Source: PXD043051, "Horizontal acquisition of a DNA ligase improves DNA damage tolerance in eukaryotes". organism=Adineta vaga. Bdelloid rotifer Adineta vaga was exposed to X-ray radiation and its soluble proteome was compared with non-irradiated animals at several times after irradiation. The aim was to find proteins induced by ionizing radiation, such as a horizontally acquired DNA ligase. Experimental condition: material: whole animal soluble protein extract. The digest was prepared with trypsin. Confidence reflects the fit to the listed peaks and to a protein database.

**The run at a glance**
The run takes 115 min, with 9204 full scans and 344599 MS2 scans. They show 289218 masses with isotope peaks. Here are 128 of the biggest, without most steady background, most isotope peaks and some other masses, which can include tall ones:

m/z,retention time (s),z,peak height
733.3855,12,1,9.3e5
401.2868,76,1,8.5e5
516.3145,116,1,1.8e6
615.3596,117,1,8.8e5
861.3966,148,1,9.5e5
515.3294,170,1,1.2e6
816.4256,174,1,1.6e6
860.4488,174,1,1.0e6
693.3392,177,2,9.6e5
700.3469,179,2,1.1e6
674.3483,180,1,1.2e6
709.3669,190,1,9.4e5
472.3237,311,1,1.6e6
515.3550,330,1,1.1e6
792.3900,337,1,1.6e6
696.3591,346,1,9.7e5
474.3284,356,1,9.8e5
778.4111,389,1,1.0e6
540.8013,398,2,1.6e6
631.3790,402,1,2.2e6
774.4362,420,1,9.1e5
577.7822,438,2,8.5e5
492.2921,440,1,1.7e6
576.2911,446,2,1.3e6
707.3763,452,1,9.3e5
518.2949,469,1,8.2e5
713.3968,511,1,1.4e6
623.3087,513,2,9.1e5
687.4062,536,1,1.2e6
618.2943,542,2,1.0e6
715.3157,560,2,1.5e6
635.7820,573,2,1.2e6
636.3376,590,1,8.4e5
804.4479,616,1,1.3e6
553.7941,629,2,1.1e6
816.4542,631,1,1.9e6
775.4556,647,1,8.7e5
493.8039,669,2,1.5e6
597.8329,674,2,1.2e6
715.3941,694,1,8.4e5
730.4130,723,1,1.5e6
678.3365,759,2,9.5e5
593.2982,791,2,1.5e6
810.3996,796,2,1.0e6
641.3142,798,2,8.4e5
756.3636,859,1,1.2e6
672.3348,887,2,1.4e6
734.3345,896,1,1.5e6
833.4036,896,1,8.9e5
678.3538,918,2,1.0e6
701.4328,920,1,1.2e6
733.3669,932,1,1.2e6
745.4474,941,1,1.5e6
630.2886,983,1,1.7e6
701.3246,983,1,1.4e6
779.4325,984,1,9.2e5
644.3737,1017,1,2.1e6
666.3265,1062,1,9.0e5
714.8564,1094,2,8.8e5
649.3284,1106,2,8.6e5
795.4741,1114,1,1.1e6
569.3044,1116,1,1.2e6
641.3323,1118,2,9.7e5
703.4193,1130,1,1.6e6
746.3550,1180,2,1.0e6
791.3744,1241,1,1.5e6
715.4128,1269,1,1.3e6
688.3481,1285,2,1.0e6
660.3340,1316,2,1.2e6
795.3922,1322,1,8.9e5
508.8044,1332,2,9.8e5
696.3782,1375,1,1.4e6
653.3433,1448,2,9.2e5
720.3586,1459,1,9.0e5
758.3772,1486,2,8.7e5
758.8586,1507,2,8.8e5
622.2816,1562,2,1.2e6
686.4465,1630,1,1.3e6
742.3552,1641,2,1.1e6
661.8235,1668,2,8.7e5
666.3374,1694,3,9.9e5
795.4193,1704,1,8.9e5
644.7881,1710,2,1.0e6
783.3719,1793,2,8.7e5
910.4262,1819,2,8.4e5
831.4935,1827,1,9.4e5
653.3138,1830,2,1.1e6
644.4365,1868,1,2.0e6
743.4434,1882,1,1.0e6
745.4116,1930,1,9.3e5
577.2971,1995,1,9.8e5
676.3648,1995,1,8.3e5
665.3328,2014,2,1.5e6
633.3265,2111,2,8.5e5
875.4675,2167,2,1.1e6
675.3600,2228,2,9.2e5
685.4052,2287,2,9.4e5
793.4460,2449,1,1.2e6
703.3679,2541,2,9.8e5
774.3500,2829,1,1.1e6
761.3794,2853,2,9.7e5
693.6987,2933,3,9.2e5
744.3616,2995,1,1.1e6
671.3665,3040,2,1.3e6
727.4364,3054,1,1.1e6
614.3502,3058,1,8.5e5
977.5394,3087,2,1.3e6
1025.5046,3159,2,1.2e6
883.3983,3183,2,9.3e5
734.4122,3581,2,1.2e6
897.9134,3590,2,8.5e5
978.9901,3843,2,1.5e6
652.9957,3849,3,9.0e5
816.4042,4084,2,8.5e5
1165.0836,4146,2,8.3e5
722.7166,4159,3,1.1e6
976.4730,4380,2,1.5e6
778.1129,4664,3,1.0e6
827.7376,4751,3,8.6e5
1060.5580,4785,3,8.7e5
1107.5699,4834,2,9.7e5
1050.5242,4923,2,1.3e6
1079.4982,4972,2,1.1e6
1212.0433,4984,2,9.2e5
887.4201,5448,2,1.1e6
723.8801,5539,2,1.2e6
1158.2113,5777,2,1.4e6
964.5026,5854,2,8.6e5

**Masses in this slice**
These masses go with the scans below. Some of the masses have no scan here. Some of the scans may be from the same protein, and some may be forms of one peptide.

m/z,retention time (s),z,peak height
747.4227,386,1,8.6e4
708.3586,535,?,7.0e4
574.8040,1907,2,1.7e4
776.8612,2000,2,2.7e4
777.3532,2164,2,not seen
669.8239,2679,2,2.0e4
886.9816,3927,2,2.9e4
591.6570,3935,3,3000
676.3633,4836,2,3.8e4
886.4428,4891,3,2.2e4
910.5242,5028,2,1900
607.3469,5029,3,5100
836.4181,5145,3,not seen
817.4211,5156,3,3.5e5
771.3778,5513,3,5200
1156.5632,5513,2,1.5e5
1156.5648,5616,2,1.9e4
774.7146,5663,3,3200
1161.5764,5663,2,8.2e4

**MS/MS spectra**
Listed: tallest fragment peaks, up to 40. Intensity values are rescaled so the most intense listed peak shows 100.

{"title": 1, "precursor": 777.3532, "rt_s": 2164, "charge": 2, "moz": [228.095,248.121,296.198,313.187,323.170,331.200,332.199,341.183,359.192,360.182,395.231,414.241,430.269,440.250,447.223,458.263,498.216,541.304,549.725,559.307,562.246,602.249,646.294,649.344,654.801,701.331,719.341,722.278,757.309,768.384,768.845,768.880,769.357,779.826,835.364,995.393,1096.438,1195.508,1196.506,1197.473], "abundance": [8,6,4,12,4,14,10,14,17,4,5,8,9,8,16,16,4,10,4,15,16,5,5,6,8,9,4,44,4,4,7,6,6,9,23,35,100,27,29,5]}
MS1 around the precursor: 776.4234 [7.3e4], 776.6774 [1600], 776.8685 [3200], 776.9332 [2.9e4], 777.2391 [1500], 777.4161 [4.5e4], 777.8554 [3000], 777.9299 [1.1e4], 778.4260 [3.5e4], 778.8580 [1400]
Hits:
- GSTIVTC(cam)IC(cam)DN(deam)GQK [95%]
Protein: Cysteine synthase 1 (EDS130_LOCUS19573, A0A814NJN2, Adineta ricciae)
Peak assignments:
* 332.199 = y3
* 447.223 = y4
* 562.246 = y5
* 722.278 = y6
* 835.364 = y7
* 995.393 = y8
* 1096.438 = y9
* 1195.508 = y10
* 654.801 = y11++
* 359.192 = b4
* 458.263 = b5
* 559.307 = b6
* 719.341 = b7
* 646.294 = y11-NH3++
* 228.095 = b3-H2O
* 341.183 = b4-H2O
* 440.250 = b5-H2O
* 541.304 = b6-H2O
* 701.331 = b7-H2O
* 331.200 = a4
* 430.269 = a5
* 768.845 = precursor-NH3++
* 1196.506 = y10 iso1

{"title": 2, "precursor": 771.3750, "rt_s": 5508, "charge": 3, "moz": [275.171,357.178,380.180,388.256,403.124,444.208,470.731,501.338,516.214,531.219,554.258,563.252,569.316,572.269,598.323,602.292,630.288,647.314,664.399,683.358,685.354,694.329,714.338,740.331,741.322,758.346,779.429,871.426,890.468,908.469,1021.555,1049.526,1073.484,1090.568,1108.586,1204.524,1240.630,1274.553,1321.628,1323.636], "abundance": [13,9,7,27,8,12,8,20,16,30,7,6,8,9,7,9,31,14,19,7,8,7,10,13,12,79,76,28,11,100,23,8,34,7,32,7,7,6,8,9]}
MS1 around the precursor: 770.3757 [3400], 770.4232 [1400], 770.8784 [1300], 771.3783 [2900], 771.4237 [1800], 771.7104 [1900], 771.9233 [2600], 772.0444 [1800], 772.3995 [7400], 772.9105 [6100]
Hits:
- WSGAEVQISDMSLEDYILGAK [99%]
Protein: a variant or close relative of Small ribosomal subunit protein uS7 domain-containing protein (EDS130_LOCUS3077, A0A813QFV2, Adineta ricciae)
Peak assignments:
* 275.171 = y3
* 388.256 = y4
* 501.338 = y5
* 664.399 = y6
* 779.429 = y7
* 908.469 = y8
* 1021.555 = y9
* 1108.586 = y10
* 531.219 = b5
* 630.288 = b6
* 758.346 = b7
* 871.426 = b8
* 1073.484 = b10
* 1204.524 = b11
* 890.468 = y8-H2O
* 1090.568 = y10-H2O
* 740.331 = b7-H2O
* 741.322 = b7-NH3
* 602.292 = a6
* 357.178 = int. EVQ
* 444.208 = int. QISD

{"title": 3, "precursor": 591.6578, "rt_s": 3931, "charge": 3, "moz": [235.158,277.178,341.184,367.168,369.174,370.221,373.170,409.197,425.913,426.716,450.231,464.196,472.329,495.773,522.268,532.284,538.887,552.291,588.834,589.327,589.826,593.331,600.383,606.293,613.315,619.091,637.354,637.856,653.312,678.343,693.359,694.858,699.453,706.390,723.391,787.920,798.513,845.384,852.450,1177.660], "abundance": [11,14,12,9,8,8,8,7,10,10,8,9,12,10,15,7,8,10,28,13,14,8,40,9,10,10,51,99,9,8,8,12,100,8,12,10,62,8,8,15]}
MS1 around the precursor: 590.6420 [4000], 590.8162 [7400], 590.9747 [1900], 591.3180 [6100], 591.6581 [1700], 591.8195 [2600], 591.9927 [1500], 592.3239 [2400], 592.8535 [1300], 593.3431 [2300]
Hits:
- TVLADPPGSVLYHYIK [90%]
Protein: Cysteine synthase 1 (EDS130_LOCUS19573, A0A814NJN2, Adineta ricciae)
Peak assignments:
* 723.391 = y5
* 588.834 = y10++
* 637.354 = y11++
* 694.858 = y12++

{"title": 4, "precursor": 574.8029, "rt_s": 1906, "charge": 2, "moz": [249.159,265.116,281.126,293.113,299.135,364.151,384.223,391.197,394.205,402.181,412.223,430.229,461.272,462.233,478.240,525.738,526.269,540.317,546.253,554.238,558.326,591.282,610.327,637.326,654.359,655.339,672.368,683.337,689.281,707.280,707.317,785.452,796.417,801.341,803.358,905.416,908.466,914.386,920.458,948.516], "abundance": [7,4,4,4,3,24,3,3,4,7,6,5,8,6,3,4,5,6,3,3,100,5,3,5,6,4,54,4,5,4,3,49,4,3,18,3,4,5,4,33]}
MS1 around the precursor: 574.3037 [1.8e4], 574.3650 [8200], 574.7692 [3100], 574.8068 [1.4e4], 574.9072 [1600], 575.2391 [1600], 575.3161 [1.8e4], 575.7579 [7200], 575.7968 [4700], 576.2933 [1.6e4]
Hits:
- AEYLNPGGSIK [99%]
Protein: Cysteine synthase 1 (EDS130_LOCUS19573, A0A814NJN2, Adineta ricciae)
Peak assignments:
* 461.272 = y5
* 558.326 = y6
* 672.368 = y7
* 785.452 = y8
* 948.516 = y9
* 364.151 = b3
* 591.282 = b5
* 540.317 = y6-H2O
* 654.359 = y7-H2O
* 655.339 = y7-NH3
* 384.223 = y8-H2O++
* 265.116 = int. EY-CO
* 293.113 = int. EY
* 299.135 = int. PGGS
* 391.197 = int. YLN
* 412.223 = int. PGGSI

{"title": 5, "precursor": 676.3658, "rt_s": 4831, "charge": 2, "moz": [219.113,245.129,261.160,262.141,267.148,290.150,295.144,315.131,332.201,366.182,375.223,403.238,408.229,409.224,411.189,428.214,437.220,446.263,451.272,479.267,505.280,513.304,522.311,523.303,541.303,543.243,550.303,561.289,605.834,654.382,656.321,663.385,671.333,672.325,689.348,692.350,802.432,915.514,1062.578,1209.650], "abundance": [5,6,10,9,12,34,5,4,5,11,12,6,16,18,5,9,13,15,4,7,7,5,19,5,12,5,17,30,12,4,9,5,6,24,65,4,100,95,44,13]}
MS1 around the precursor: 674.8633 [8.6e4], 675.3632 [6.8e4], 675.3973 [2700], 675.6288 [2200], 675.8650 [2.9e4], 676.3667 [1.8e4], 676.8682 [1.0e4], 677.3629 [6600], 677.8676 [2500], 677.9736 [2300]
Hits:
- AAFFLIQDALDK [99%]
Protein: Cysteine synthase 1 (EDS130_LOCUS19573, A0A814NJN2, Adineta ricciae)
Peak assignments:
* 262.141 = y2
* 375.223 = y3
* 446.263 = y4
* 561.289 = y5
* 689.348 = y6
* 802.432 = y7
* 915.514 = y8
* 1062.578 = y9
* 1209.650 = y10
* 290.150 = b3
* 437.220 = b4
* 550.303 = b5
* 663.385 = b6
* 671.333 = y6-H2O
* 672.325 = y6-NH3
* 409.224 = a4
* 522.311 = a5
* 219.113 = int. AF
* 261.160 = int. FL
* 267.148 = int. FF-CO
* 295.144 = int. FF
* 315.131 = int. QDA
* 366.182 = int. AFF
* 408.229 = int. FFL
* 428.214 = int. IQDA
* 479.267 = int. AFFL

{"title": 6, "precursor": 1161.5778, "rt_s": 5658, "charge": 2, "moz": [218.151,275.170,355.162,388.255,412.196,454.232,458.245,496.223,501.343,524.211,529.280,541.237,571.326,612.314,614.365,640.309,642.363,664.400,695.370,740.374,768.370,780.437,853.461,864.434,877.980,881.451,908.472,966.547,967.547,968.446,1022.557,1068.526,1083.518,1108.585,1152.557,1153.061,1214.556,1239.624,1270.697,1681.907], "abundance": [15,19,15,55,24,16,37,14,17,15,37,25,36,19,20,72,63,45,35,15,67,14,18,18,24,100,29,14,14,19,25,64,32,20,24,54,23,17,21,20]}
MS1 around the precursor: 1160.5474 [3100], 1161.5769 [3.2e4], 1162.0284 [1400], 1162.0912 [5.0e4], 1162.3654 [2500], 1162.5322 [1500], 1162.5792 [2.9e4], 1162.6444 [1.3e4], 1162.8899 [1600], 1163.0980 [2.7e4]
Hits:
- WPGAEVQISDMSLEDYILGAK [99%]
Protein: Small ribosomal subunit protein uS7 domain-containing protein (EDS130_LOCUS3077, A0A813QFV2, Adineta ricciae)
Peak assignments:
* 218.151 = y2
* 275.170 = y3
* 388.255 = y4
* 501.343 = y5
* 664.400 = y6
* 908.472 = y8
* 1108.585 = y10
* 1239.624 = y11
* 1068.526 = y20++
* 412.196 = b4
* 541.237 = b5
* 640.309 = b6
* 768.370 = b7
* 881.451 = b8
* 1083.518 = b10
* 1214.556 = b11
* 864.434 = b8-NH3
* 612.314 = a6
* 740.374 = a7
* 853.461 = a8
* 1152.557 = precursor-H2O++
* 1153.061 = precursor-NH3++
* 355.162 = int. PGAE
* 454.232 = int. PGAEV

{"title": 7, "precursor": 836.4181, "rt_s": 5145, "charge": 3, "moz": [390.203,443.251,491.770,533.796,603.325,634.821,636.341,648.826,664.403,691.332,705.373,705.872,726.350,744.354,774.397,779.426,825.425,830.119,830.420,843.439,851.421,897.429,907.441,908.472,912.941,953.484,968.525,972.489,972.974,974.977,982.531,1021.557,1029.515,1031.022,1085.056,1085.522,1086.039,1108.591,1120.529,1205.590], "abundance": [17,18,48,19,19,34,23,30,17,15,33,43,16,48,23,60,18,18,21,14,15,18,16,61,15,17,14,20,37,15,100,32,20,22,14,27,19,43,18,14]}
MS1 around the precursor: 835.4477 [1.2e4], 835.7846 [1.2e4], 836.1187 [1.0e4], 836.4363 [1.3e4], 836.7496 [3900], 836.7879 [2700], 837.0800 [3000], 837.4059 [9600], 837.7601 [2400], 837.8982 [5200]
Compared with scan 6, the neutral mass is about 185.09 Da heavier. Recurring here: scan 6's y6, y8 and y10.
Hits:
- GKWPGAEVQISDMSLEDYILGAK [90%]
Protein: Small ribosomal subunit protein uS7 domain-containing protein (EDS130_LOCUS3077, A0A813QFV2, Adineta ricciae)
Peak assignments:
* 664.403 = y6
* 779.426 = y7
* 908.472 = y8
* 1021.557 = y9
* 1108.591 = y10
* 726.350 = b7
* 825.425 = b8
* 953.484 = b9
* 634.821 = b12++
* 691.332 = b13-H2O++
* 830.420 = precursor-H2O+++

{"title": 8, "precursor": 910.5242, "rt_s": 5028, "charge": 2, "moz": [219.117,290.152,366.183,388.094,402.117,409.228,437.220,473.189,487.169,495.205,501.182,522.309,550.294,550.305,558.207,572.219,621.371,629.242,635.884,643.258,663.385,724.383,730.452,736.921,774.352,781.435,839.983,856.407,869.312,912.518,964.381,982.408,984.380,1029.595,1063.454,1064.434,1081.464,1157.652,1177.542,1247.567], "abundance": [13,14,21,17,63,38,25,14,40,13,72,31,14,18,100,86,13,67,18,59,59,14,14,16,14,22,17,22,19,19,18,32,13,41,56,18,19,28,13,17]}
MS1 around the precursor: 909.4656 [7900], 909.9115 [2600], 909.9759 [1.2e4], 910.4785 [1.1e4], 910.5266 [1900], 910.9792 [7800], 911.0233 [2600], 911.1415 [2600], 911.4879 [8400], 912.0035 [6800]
Relative to scan 5, the neutral mass is about 468.32 Da heavier. Shared peaks include that scan's b3, b4, b5 and b6. Shifted by that mass: scan 5's y2 to 730.452 (y6 here), y5 to 1029.595 (y9 here), y6 to 1157.652 (y10 here).
Hits:
- AAFFLIQDALDKNLIK [90%]
Protein: Cysteine synthase 1 (EDS130_LOCUS19573, A0A814NJN2, Adineta ricciae)
Peak assignments:
* 730.452 = y6
* 1029.595 = y9
* 1157.652 = y10
* 635.884 = y11++
* 290.152 = b3
* 437.220 = b4
* 550.305 = b5
* 663.385 = b6
* 724.383 = b13++
* 522.309 = a5

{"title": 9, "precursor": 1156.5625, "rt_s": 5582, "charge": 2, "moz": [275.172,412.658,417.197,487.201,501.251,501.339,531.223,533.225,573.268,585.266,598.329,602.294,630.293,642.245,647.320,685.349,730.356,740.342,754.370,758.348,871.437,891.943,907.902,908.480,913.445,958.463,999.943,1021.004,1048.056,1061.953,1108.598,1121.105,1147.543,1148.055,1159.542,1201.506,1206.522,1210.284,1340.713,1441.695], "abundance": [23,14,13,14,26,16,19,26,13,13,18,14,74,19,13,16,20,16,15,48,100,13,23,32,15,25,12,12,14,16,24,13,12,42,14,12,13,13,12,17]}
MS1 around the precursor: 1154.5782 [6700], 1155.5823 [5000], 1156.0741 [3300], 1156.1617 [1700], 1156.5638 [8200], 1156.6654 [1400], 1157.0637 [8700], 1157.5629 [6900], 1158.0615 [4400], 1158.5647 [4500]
The same neutral mass as scan 2, at another charge. The peaks in common include scan 2's b5, b6, b7, b8, y3, y5, y8 and y10.
Hits:
- WSGAEVQISDMSLEDYILGAK [90%]
Protein: a variant or close relative of Small ribosomal subunit protein uS7 domain-containing protein (EDS130_LOCUS3077, A0A813QFV2, Adineta ricciae)
Peak assignments:
* 275.172 = y3
* 501.339 = y5
* 908.480 = y8
* 1108.598 = y10
* 1441.695 = y13
* 531.223 = b5
* 630.293 = b6
* 758.348 = b7
* 871.437 = b8
* 958.463 = b9
* 740.342 = b7-H2O
* 602.294 = a6
* 730.356 = a7
* 1147.543 = precursor-H2O++
* 1148.055 = precursor-NH3++

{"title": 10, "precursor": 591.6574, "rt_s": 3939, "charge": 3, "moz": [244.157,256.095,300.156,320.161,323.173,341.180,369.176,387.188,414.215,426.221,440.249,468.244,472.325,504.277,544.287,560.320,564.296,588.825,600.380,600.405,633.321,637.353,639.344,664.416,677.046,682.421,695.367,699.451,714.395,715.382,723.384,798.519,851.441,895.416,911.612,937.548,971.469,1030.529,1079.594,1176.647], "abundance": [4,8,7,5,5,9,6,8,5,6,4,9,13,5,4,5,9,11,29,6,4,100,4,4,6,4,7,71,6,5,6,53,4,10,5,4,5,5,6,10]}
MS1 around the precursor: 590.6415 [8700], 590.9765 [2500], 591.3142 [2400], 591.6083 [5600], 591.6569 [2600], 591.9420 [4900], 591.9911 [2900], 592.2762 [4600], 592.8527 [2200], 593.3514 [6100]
Same precursor as scan 3 and at about the same time. The peaks in common include that scan's y5, y10++ and y11++.
Hits:
- TVLADPPGSVLYHYIK [90%]
Protein: Cysteine synthase 1 (EDS130_LOCUS19573, A0A814NJN2, Adineta ricciae)
Peak assignments:
* 560.320 = y4
* 723.384 = y5
* 1079.594 = y9
* 1176.647 = y10
* 588.825 = y10++
* 637.353 = y11++
* 300.156 = int. LAD
* 341.180 = int. PGSV
* 414.215 = int. LYH

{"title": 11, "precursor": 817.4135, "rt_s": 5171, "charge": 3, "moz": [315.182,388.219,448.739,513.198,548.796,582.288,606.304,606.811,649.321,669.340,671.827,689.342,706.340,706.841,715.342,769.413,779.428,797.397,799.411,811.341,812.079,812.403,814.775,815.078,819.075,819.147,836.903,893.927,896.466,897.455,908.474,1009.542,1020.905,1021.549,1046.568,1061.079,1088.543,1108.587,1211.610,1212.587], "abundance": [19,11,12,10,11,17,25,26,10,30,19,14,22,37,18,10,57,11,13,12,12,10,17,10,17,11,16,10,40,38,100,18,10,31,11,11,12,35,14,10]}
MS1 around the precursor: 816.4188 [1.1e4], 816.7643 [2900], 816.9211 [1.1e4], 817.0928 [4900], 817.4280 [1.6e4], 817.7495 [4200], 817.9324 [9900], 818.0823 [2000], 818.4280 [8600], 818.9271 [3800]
Against scan 7, the neutral mass is about 57.01 Da lighter. Recurring here: scan 7's y7, y8, y9 and y10. Moved by the same mass, divided by the ion's charge: scan 7's b7 to 669.340 (b6 here), b9 to 896.466 (b8 here), b12++ to 606.304 (b11++ here).
Hits:
- KWPGAEVQISDMSLEDYILGAK [98%]
Protein: Small ribosomal subunit protein uS7 domain-containing protein (EDS130_LOCUS3077, A0A813QFV2, Adineta ricciae)
Peak assignments:
* 779.428 = y7
* 908.474 = y8
* 1021.549 = y9
* 1108.587 = y10
* 315.182 = b2
* 669.340 = b6
* 896.466 = b8
* 448.739 = b8++
* 1009.542 = b9
* 548.796 = b10++
* 1211.610 = b11
* 606.304 = b11++
* 671.827 = b12++
* 715.342 = b13++
* 893.927 = b16++
* 1088.543 = b19++
* 706.340 = b13-H2O++
* 706.841 = b13-NH3++
* 582.288 = int. PGAEVQ
* 606.811 = b11++ iso1

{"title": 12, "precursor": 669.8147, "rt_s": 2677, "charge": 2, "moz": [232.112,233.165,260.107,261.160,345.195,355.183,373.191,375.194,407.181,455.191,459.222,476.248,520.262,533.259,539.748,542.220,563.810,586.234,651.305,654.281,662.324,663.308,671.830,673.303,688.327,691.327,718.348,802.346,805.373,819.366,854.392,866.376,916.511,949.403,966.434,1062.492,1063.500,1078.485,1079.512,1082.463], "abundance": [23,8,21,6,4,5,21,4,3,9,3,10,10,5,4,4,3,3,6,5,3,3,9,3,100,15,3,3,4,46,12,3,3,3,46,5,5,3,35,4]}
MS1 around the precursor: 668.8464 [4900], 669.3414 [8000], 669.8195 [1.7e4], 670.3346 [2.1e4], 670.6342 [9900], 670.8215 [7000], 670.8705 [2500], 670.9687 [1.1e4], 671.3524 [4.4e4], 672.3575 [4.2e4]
Hits:
- C(cam)VIFMPDNQSK [99%]
Protein: Cysteine synthase 1 (EDS130_LOCUS19573, A0A814NJN2, Adineta ricciae)
Peak assignments:
* 476.248 = y4
* 688.327 = y6
* 819.366 = y7
* 966.434 = y8
* 1079.512 = y9
* 260.107 = b2
* 373.191 = b3
* 520.262 = b4
* 651.305 = b5
* 459.222 = y4-NH3
* 802.346 = y7-NH3
* 949.403 = y8-NH3
* 1062.492 = y9-NH3
* 355.183 = b3-H2O
* 232.112 = a2
* 345.195 = a3
* 233.165 = int. IF-CO
* 261.160 = int. IF
* 455.191 = int. PDNQ
* 542.220 = int. PDNQS
* 1063.500 = y9-NH3 iso1

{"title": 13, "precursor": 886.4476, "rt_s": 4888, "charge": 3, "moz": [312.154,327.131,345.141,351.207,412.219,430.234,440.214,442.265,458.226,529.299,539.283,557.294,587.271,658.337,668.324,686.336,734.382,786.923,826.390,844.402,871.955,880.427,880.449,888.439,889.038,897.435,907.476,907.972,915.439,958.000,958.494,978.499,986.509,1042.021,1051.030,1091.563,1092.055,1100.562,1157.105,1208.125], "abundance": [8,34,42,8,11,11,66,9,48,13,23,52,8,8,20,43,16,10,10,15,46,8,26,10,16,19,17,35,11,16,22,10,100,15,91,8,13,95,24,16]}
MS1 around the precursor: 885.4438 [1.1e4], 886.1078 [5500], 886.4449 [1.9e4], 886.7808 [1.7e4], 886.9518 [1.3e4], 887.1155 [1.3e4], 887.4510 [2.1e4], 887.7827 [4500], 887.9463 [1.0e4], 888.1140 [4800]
Hits:
- DGATIVEGTAGNTGIGLAHIC(cam)NALGFK [90%]
Protein: Cysteine synthase 1 (EDS130_LOCUS19573, A0A814NJN2, Adineta ricciae)
Peak assignments:
* 351.207 = y3
* 871.955 = y17++
* 907.476 = y18++
* 958.000 = y19++
* 986.509 = y20++
* 1051.030 = y21++
* 1100.562 = y22++
* 1157.105 = y23++
* 345.141 = b4
* 458.226 = b5
* 557.294 = b6
* 686.336 = b7
* 844.402 = b9
* 915.439 = b10
* 1042.021 = y21-H2O++
* 1091.563 = y22-H2O++
* 1092.055 = y22-NH3++
* 327.131 = b4-H2O
* 440.214 = b5-H2O
* 539.283 = b6-H2O
* 668.324 = b7-H2O
* 826.390 = b9-H2O
* 897.435 = b10-H2O
* 430.234 = a5
* 529.299 = a6
* 658.337 = a7
* 880.449 = precursor-H2O+++
* 907.972 = y18++ iso1
* 958.494 = y19++ iso1

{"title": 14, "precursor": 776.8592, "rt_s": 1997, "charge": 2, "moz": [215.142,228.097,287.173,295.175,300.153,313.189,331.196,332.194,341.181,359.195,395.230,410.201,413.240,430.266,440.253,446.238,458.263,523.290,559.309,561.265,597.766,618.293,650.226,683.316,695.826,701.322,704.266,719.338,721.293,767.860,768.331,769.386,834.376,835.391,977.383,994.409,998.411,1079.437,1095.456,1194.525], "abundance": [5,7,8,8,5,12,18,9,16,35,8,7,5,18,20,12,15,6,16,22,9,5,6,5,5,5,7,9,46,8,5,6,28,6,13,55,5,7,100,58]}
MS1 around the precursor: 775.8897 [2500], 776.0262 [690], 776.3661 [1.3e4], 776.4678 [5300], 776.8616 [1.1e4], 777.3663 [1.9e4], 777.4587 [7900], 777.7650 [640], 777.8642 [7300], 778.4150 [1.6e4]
Compared with scan 1, the neutral mass is about 0.99 Da lighter. Shared peaks include scan 1's b4, b5, b6, b7 and y3. Shifted by that mass: that scan's y4 to 446.238, y5 to 561.265, y6 to 721.293, y7 to 834.376, y8 to 994.409.
Hits:
- GSTIVTC(cam)IC(cam)DNGQK [99%]
Protein: Cysteine synthase 1 (EDS130_LOCUS19573, A0A814NJN2, Adineta ricciae)
Peak assignments:
* 332.194 = y3
* 446.238 = y4
* 561.265 = y5
* 721.293 = y6
* 834.376 = y7
* 994.409 = y8
* 1095.456 = y9
* 1194.525 = y10
* 597.766 = y10++
* 359.195 = b4
* 458.263 = b5
* 559.309 = b6
* 719.338 = b7
* 704.266 = y6-NH3
* 977.383 = y8-NH3
* 695.826 = y12-H2O++
* 228.097 = b3-H2O
* 341.181 = b4-H2O
* 440.253 = b5-H2O
* 701.322 = b7-H2O
* 331.196 = a4
* 430.266 = a5
* 767.860 = precursor-H2O++

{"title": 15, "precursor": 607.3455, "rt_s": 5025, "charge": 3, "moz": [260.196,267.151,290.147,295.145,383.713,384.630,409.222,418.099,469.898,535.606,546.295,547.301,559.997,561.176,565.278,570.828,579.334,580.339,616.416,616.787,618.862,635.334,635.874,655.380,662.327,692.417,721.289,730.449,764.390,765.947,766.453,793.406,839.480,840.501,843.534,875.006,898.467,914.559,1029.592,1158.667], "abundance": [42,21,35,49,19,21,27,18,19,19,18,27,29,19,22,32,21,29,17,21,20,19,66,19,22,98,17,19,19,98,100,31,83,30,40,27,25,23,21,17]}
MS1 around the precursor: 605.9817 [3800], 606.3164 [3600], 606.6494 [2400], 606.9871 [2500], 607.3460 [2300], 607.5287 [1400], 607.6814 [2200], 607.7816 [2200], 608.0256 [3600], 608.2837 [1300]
The same neutral mass as scan 8, in a different charge state and at about the same time. The peaks in common include that scan's b3, y6, y9 and y11++.
Hits:
- AAFFLIQDALDKNLIK [99%]
Protein: Cysteine synthase 1 (EDS130_LOCUS19573, A0A814NJN2, Adineta ricciae)
Peak assignments:
* 260.196 = y2
* 730.449 = y6
* 843.534 = y7
* 914.559 = y8
* 1029.592 = y9
* 579.334 = y10++
* 635.874 = y11++
* 692.417 = y12++
* 765.947 = y13++
* 839.480 = y14++
* 875.006 = y15++
* 290.147 = b3
* 267.151 = int. FF-CO
* 295.145 = int. FF
* 766.453 = y13++ iso1

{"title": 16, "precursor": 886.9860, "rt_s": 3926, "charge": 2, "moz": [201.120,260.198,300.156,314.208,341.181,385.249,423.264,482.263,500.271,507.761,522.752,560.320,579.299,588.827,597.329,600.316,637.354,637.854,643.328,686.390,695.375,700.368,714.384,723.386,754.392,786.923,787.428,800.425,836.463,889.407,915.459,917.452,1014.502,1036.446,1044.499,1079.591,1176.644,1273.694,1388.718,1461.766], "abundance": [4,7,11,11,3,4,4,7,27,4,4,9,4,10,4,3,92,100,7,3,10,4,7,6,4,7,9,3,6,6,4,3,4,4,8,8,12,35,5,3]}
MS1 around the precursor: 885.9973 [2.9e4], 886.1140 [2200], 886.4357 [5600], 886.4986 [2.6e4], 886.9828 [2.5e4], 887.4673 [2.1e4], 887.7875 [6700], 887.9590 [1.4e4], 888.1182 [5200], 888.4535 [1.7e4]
Same neutral mass as scan 3, in a different charge state and at about the same time. The peaks in common include that scan's y5, y10++ and y11++.
Hits:
- TVLADPPGSVLYHYIK [99%]
Protein: Cysteine synthase 1 (EDS130_LOCUS19573, A0A814NJN2, Adineta ricciae)
Peak assignments:
* 260.198 = y2
* 423.264 = y3
* 560.320 = y4
* 723.386 = y5
* 836.463 = y6
* 1079.591 = y9
* 1176.644 = y10
* 588.827 = y10++
* 1273.694 = y11
* 637.354 = y11++
* 1388.718 = y12
* 786.923 = y14++
* 201.120 = b2
* 314.208 = b3
* 385.249 = b4
* 500.271 = b5
* 597.329 = b6
* 482.263 = b5-H2O
* 300.156 = int. LAD
* 341.181 = int. PGSV
* 637.854 = y11++ iso1
* 787.428 = y14++ iso1

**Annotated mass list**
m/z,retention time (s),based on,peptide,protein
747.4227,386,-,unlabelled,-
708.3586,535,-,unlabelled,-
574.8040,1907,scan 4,AEYLNPGGSIK,Cysteine synthase 1 (A0A814NJN2)
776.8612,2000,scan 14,GSTIVTC(cam)IC(cam)DNGQK,Cysteine synthase 1 (A0A814NJN2)
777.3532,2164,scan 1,GSTIVTC(cam)IC(cam)DN(deam)GQK,Cysteine synthase 1 (A0A814NJN2)
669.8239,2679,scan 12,C(cam)VIFMPDNQSK,Cysteine synthase 1 (A0A814NJN2)
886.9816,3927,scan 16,TVLADPPGSVLYHYIK,Cysteine synthase 1 (A0A814NJN2)
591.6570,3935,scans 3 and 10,TVLADPPGSVLYHYIK,Cysteine synthase 1 (A0A814NJN2)
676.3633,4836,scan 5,AAFFLIQDALDK,Cysteine synthase 1 (A0A814NJN2)
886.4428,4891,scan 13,DGATIVEGTAGNTGIGLAHIC(cam)NALGFK,Cysteine synthase 1 (A0A814NJN2)
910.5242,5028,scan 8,AAFFLIQDALDKNLIK,Cysteine synthase 1 (A0A814NJN2)
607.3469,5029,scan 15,AAFFLIQDALDKNLIK,Cysteine synthase 1 (A0A814NJN2)
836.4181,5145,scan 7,GKWPGAEVQISDMSLEDYILGAK,Small ribosomal subunit protein uS7 domain-containing protein (A0A813QFV2)
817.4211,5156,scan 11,KWPGAEVQISDMSLEDYILGAK,Small ribosomal subunit protein uS7 domain-containing protein (A0A813QFV2)
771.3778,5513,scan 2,WSGAEVQISDMSLEDYILGAK,a variant or close relative of Small ribosomal subunit protein uS7 domain-containing protein (A0A813QFV2)
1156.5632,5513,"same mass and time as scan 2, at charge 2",WSGAEVQISDMSLEDYILGAK,a variant or close relative of Small ribosomal subunit protein uS7 domain-containing protein (A0A813QFV2)
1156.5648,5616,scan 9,WSGAEVQISDMSLEDYILGAK,a variant or close relative of Small ribosomal subunit protein uS7 domain-containing protein (A0A813QFV2)
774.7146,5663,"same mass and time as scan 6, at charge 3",WPGAEVQISDMSLEDYILGAK,Small ribosomal subunit protein uS7 domain-containing protein (A0A813QFV2)
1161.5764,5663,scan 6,WPGAEVQISDMSLEDYILGAK,Small ribosomal subunit protein uS7 domain-containing protein (A0A813QFV2)

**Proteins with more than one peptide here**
- Scans 1, 3, 4, 5, 8, 10, 12, 13, 14, 15 and 16: 7 peptides of Cysteine synthase 1 (EDS130_LOCUS19573, A0A814NJN2, Adineta ricciae). These scans cover residues 55-65, 68-121, 222-237 and 313-326 of its 372 residues.
- Scans 2, 6, 7, 9 and 11: 4 peptides of Small ribosomal subunit protein uS7 domain-containing protein (EDS130_LOCUS3077, A0A813QFV2, Adineta ricciae) or of its close relatives.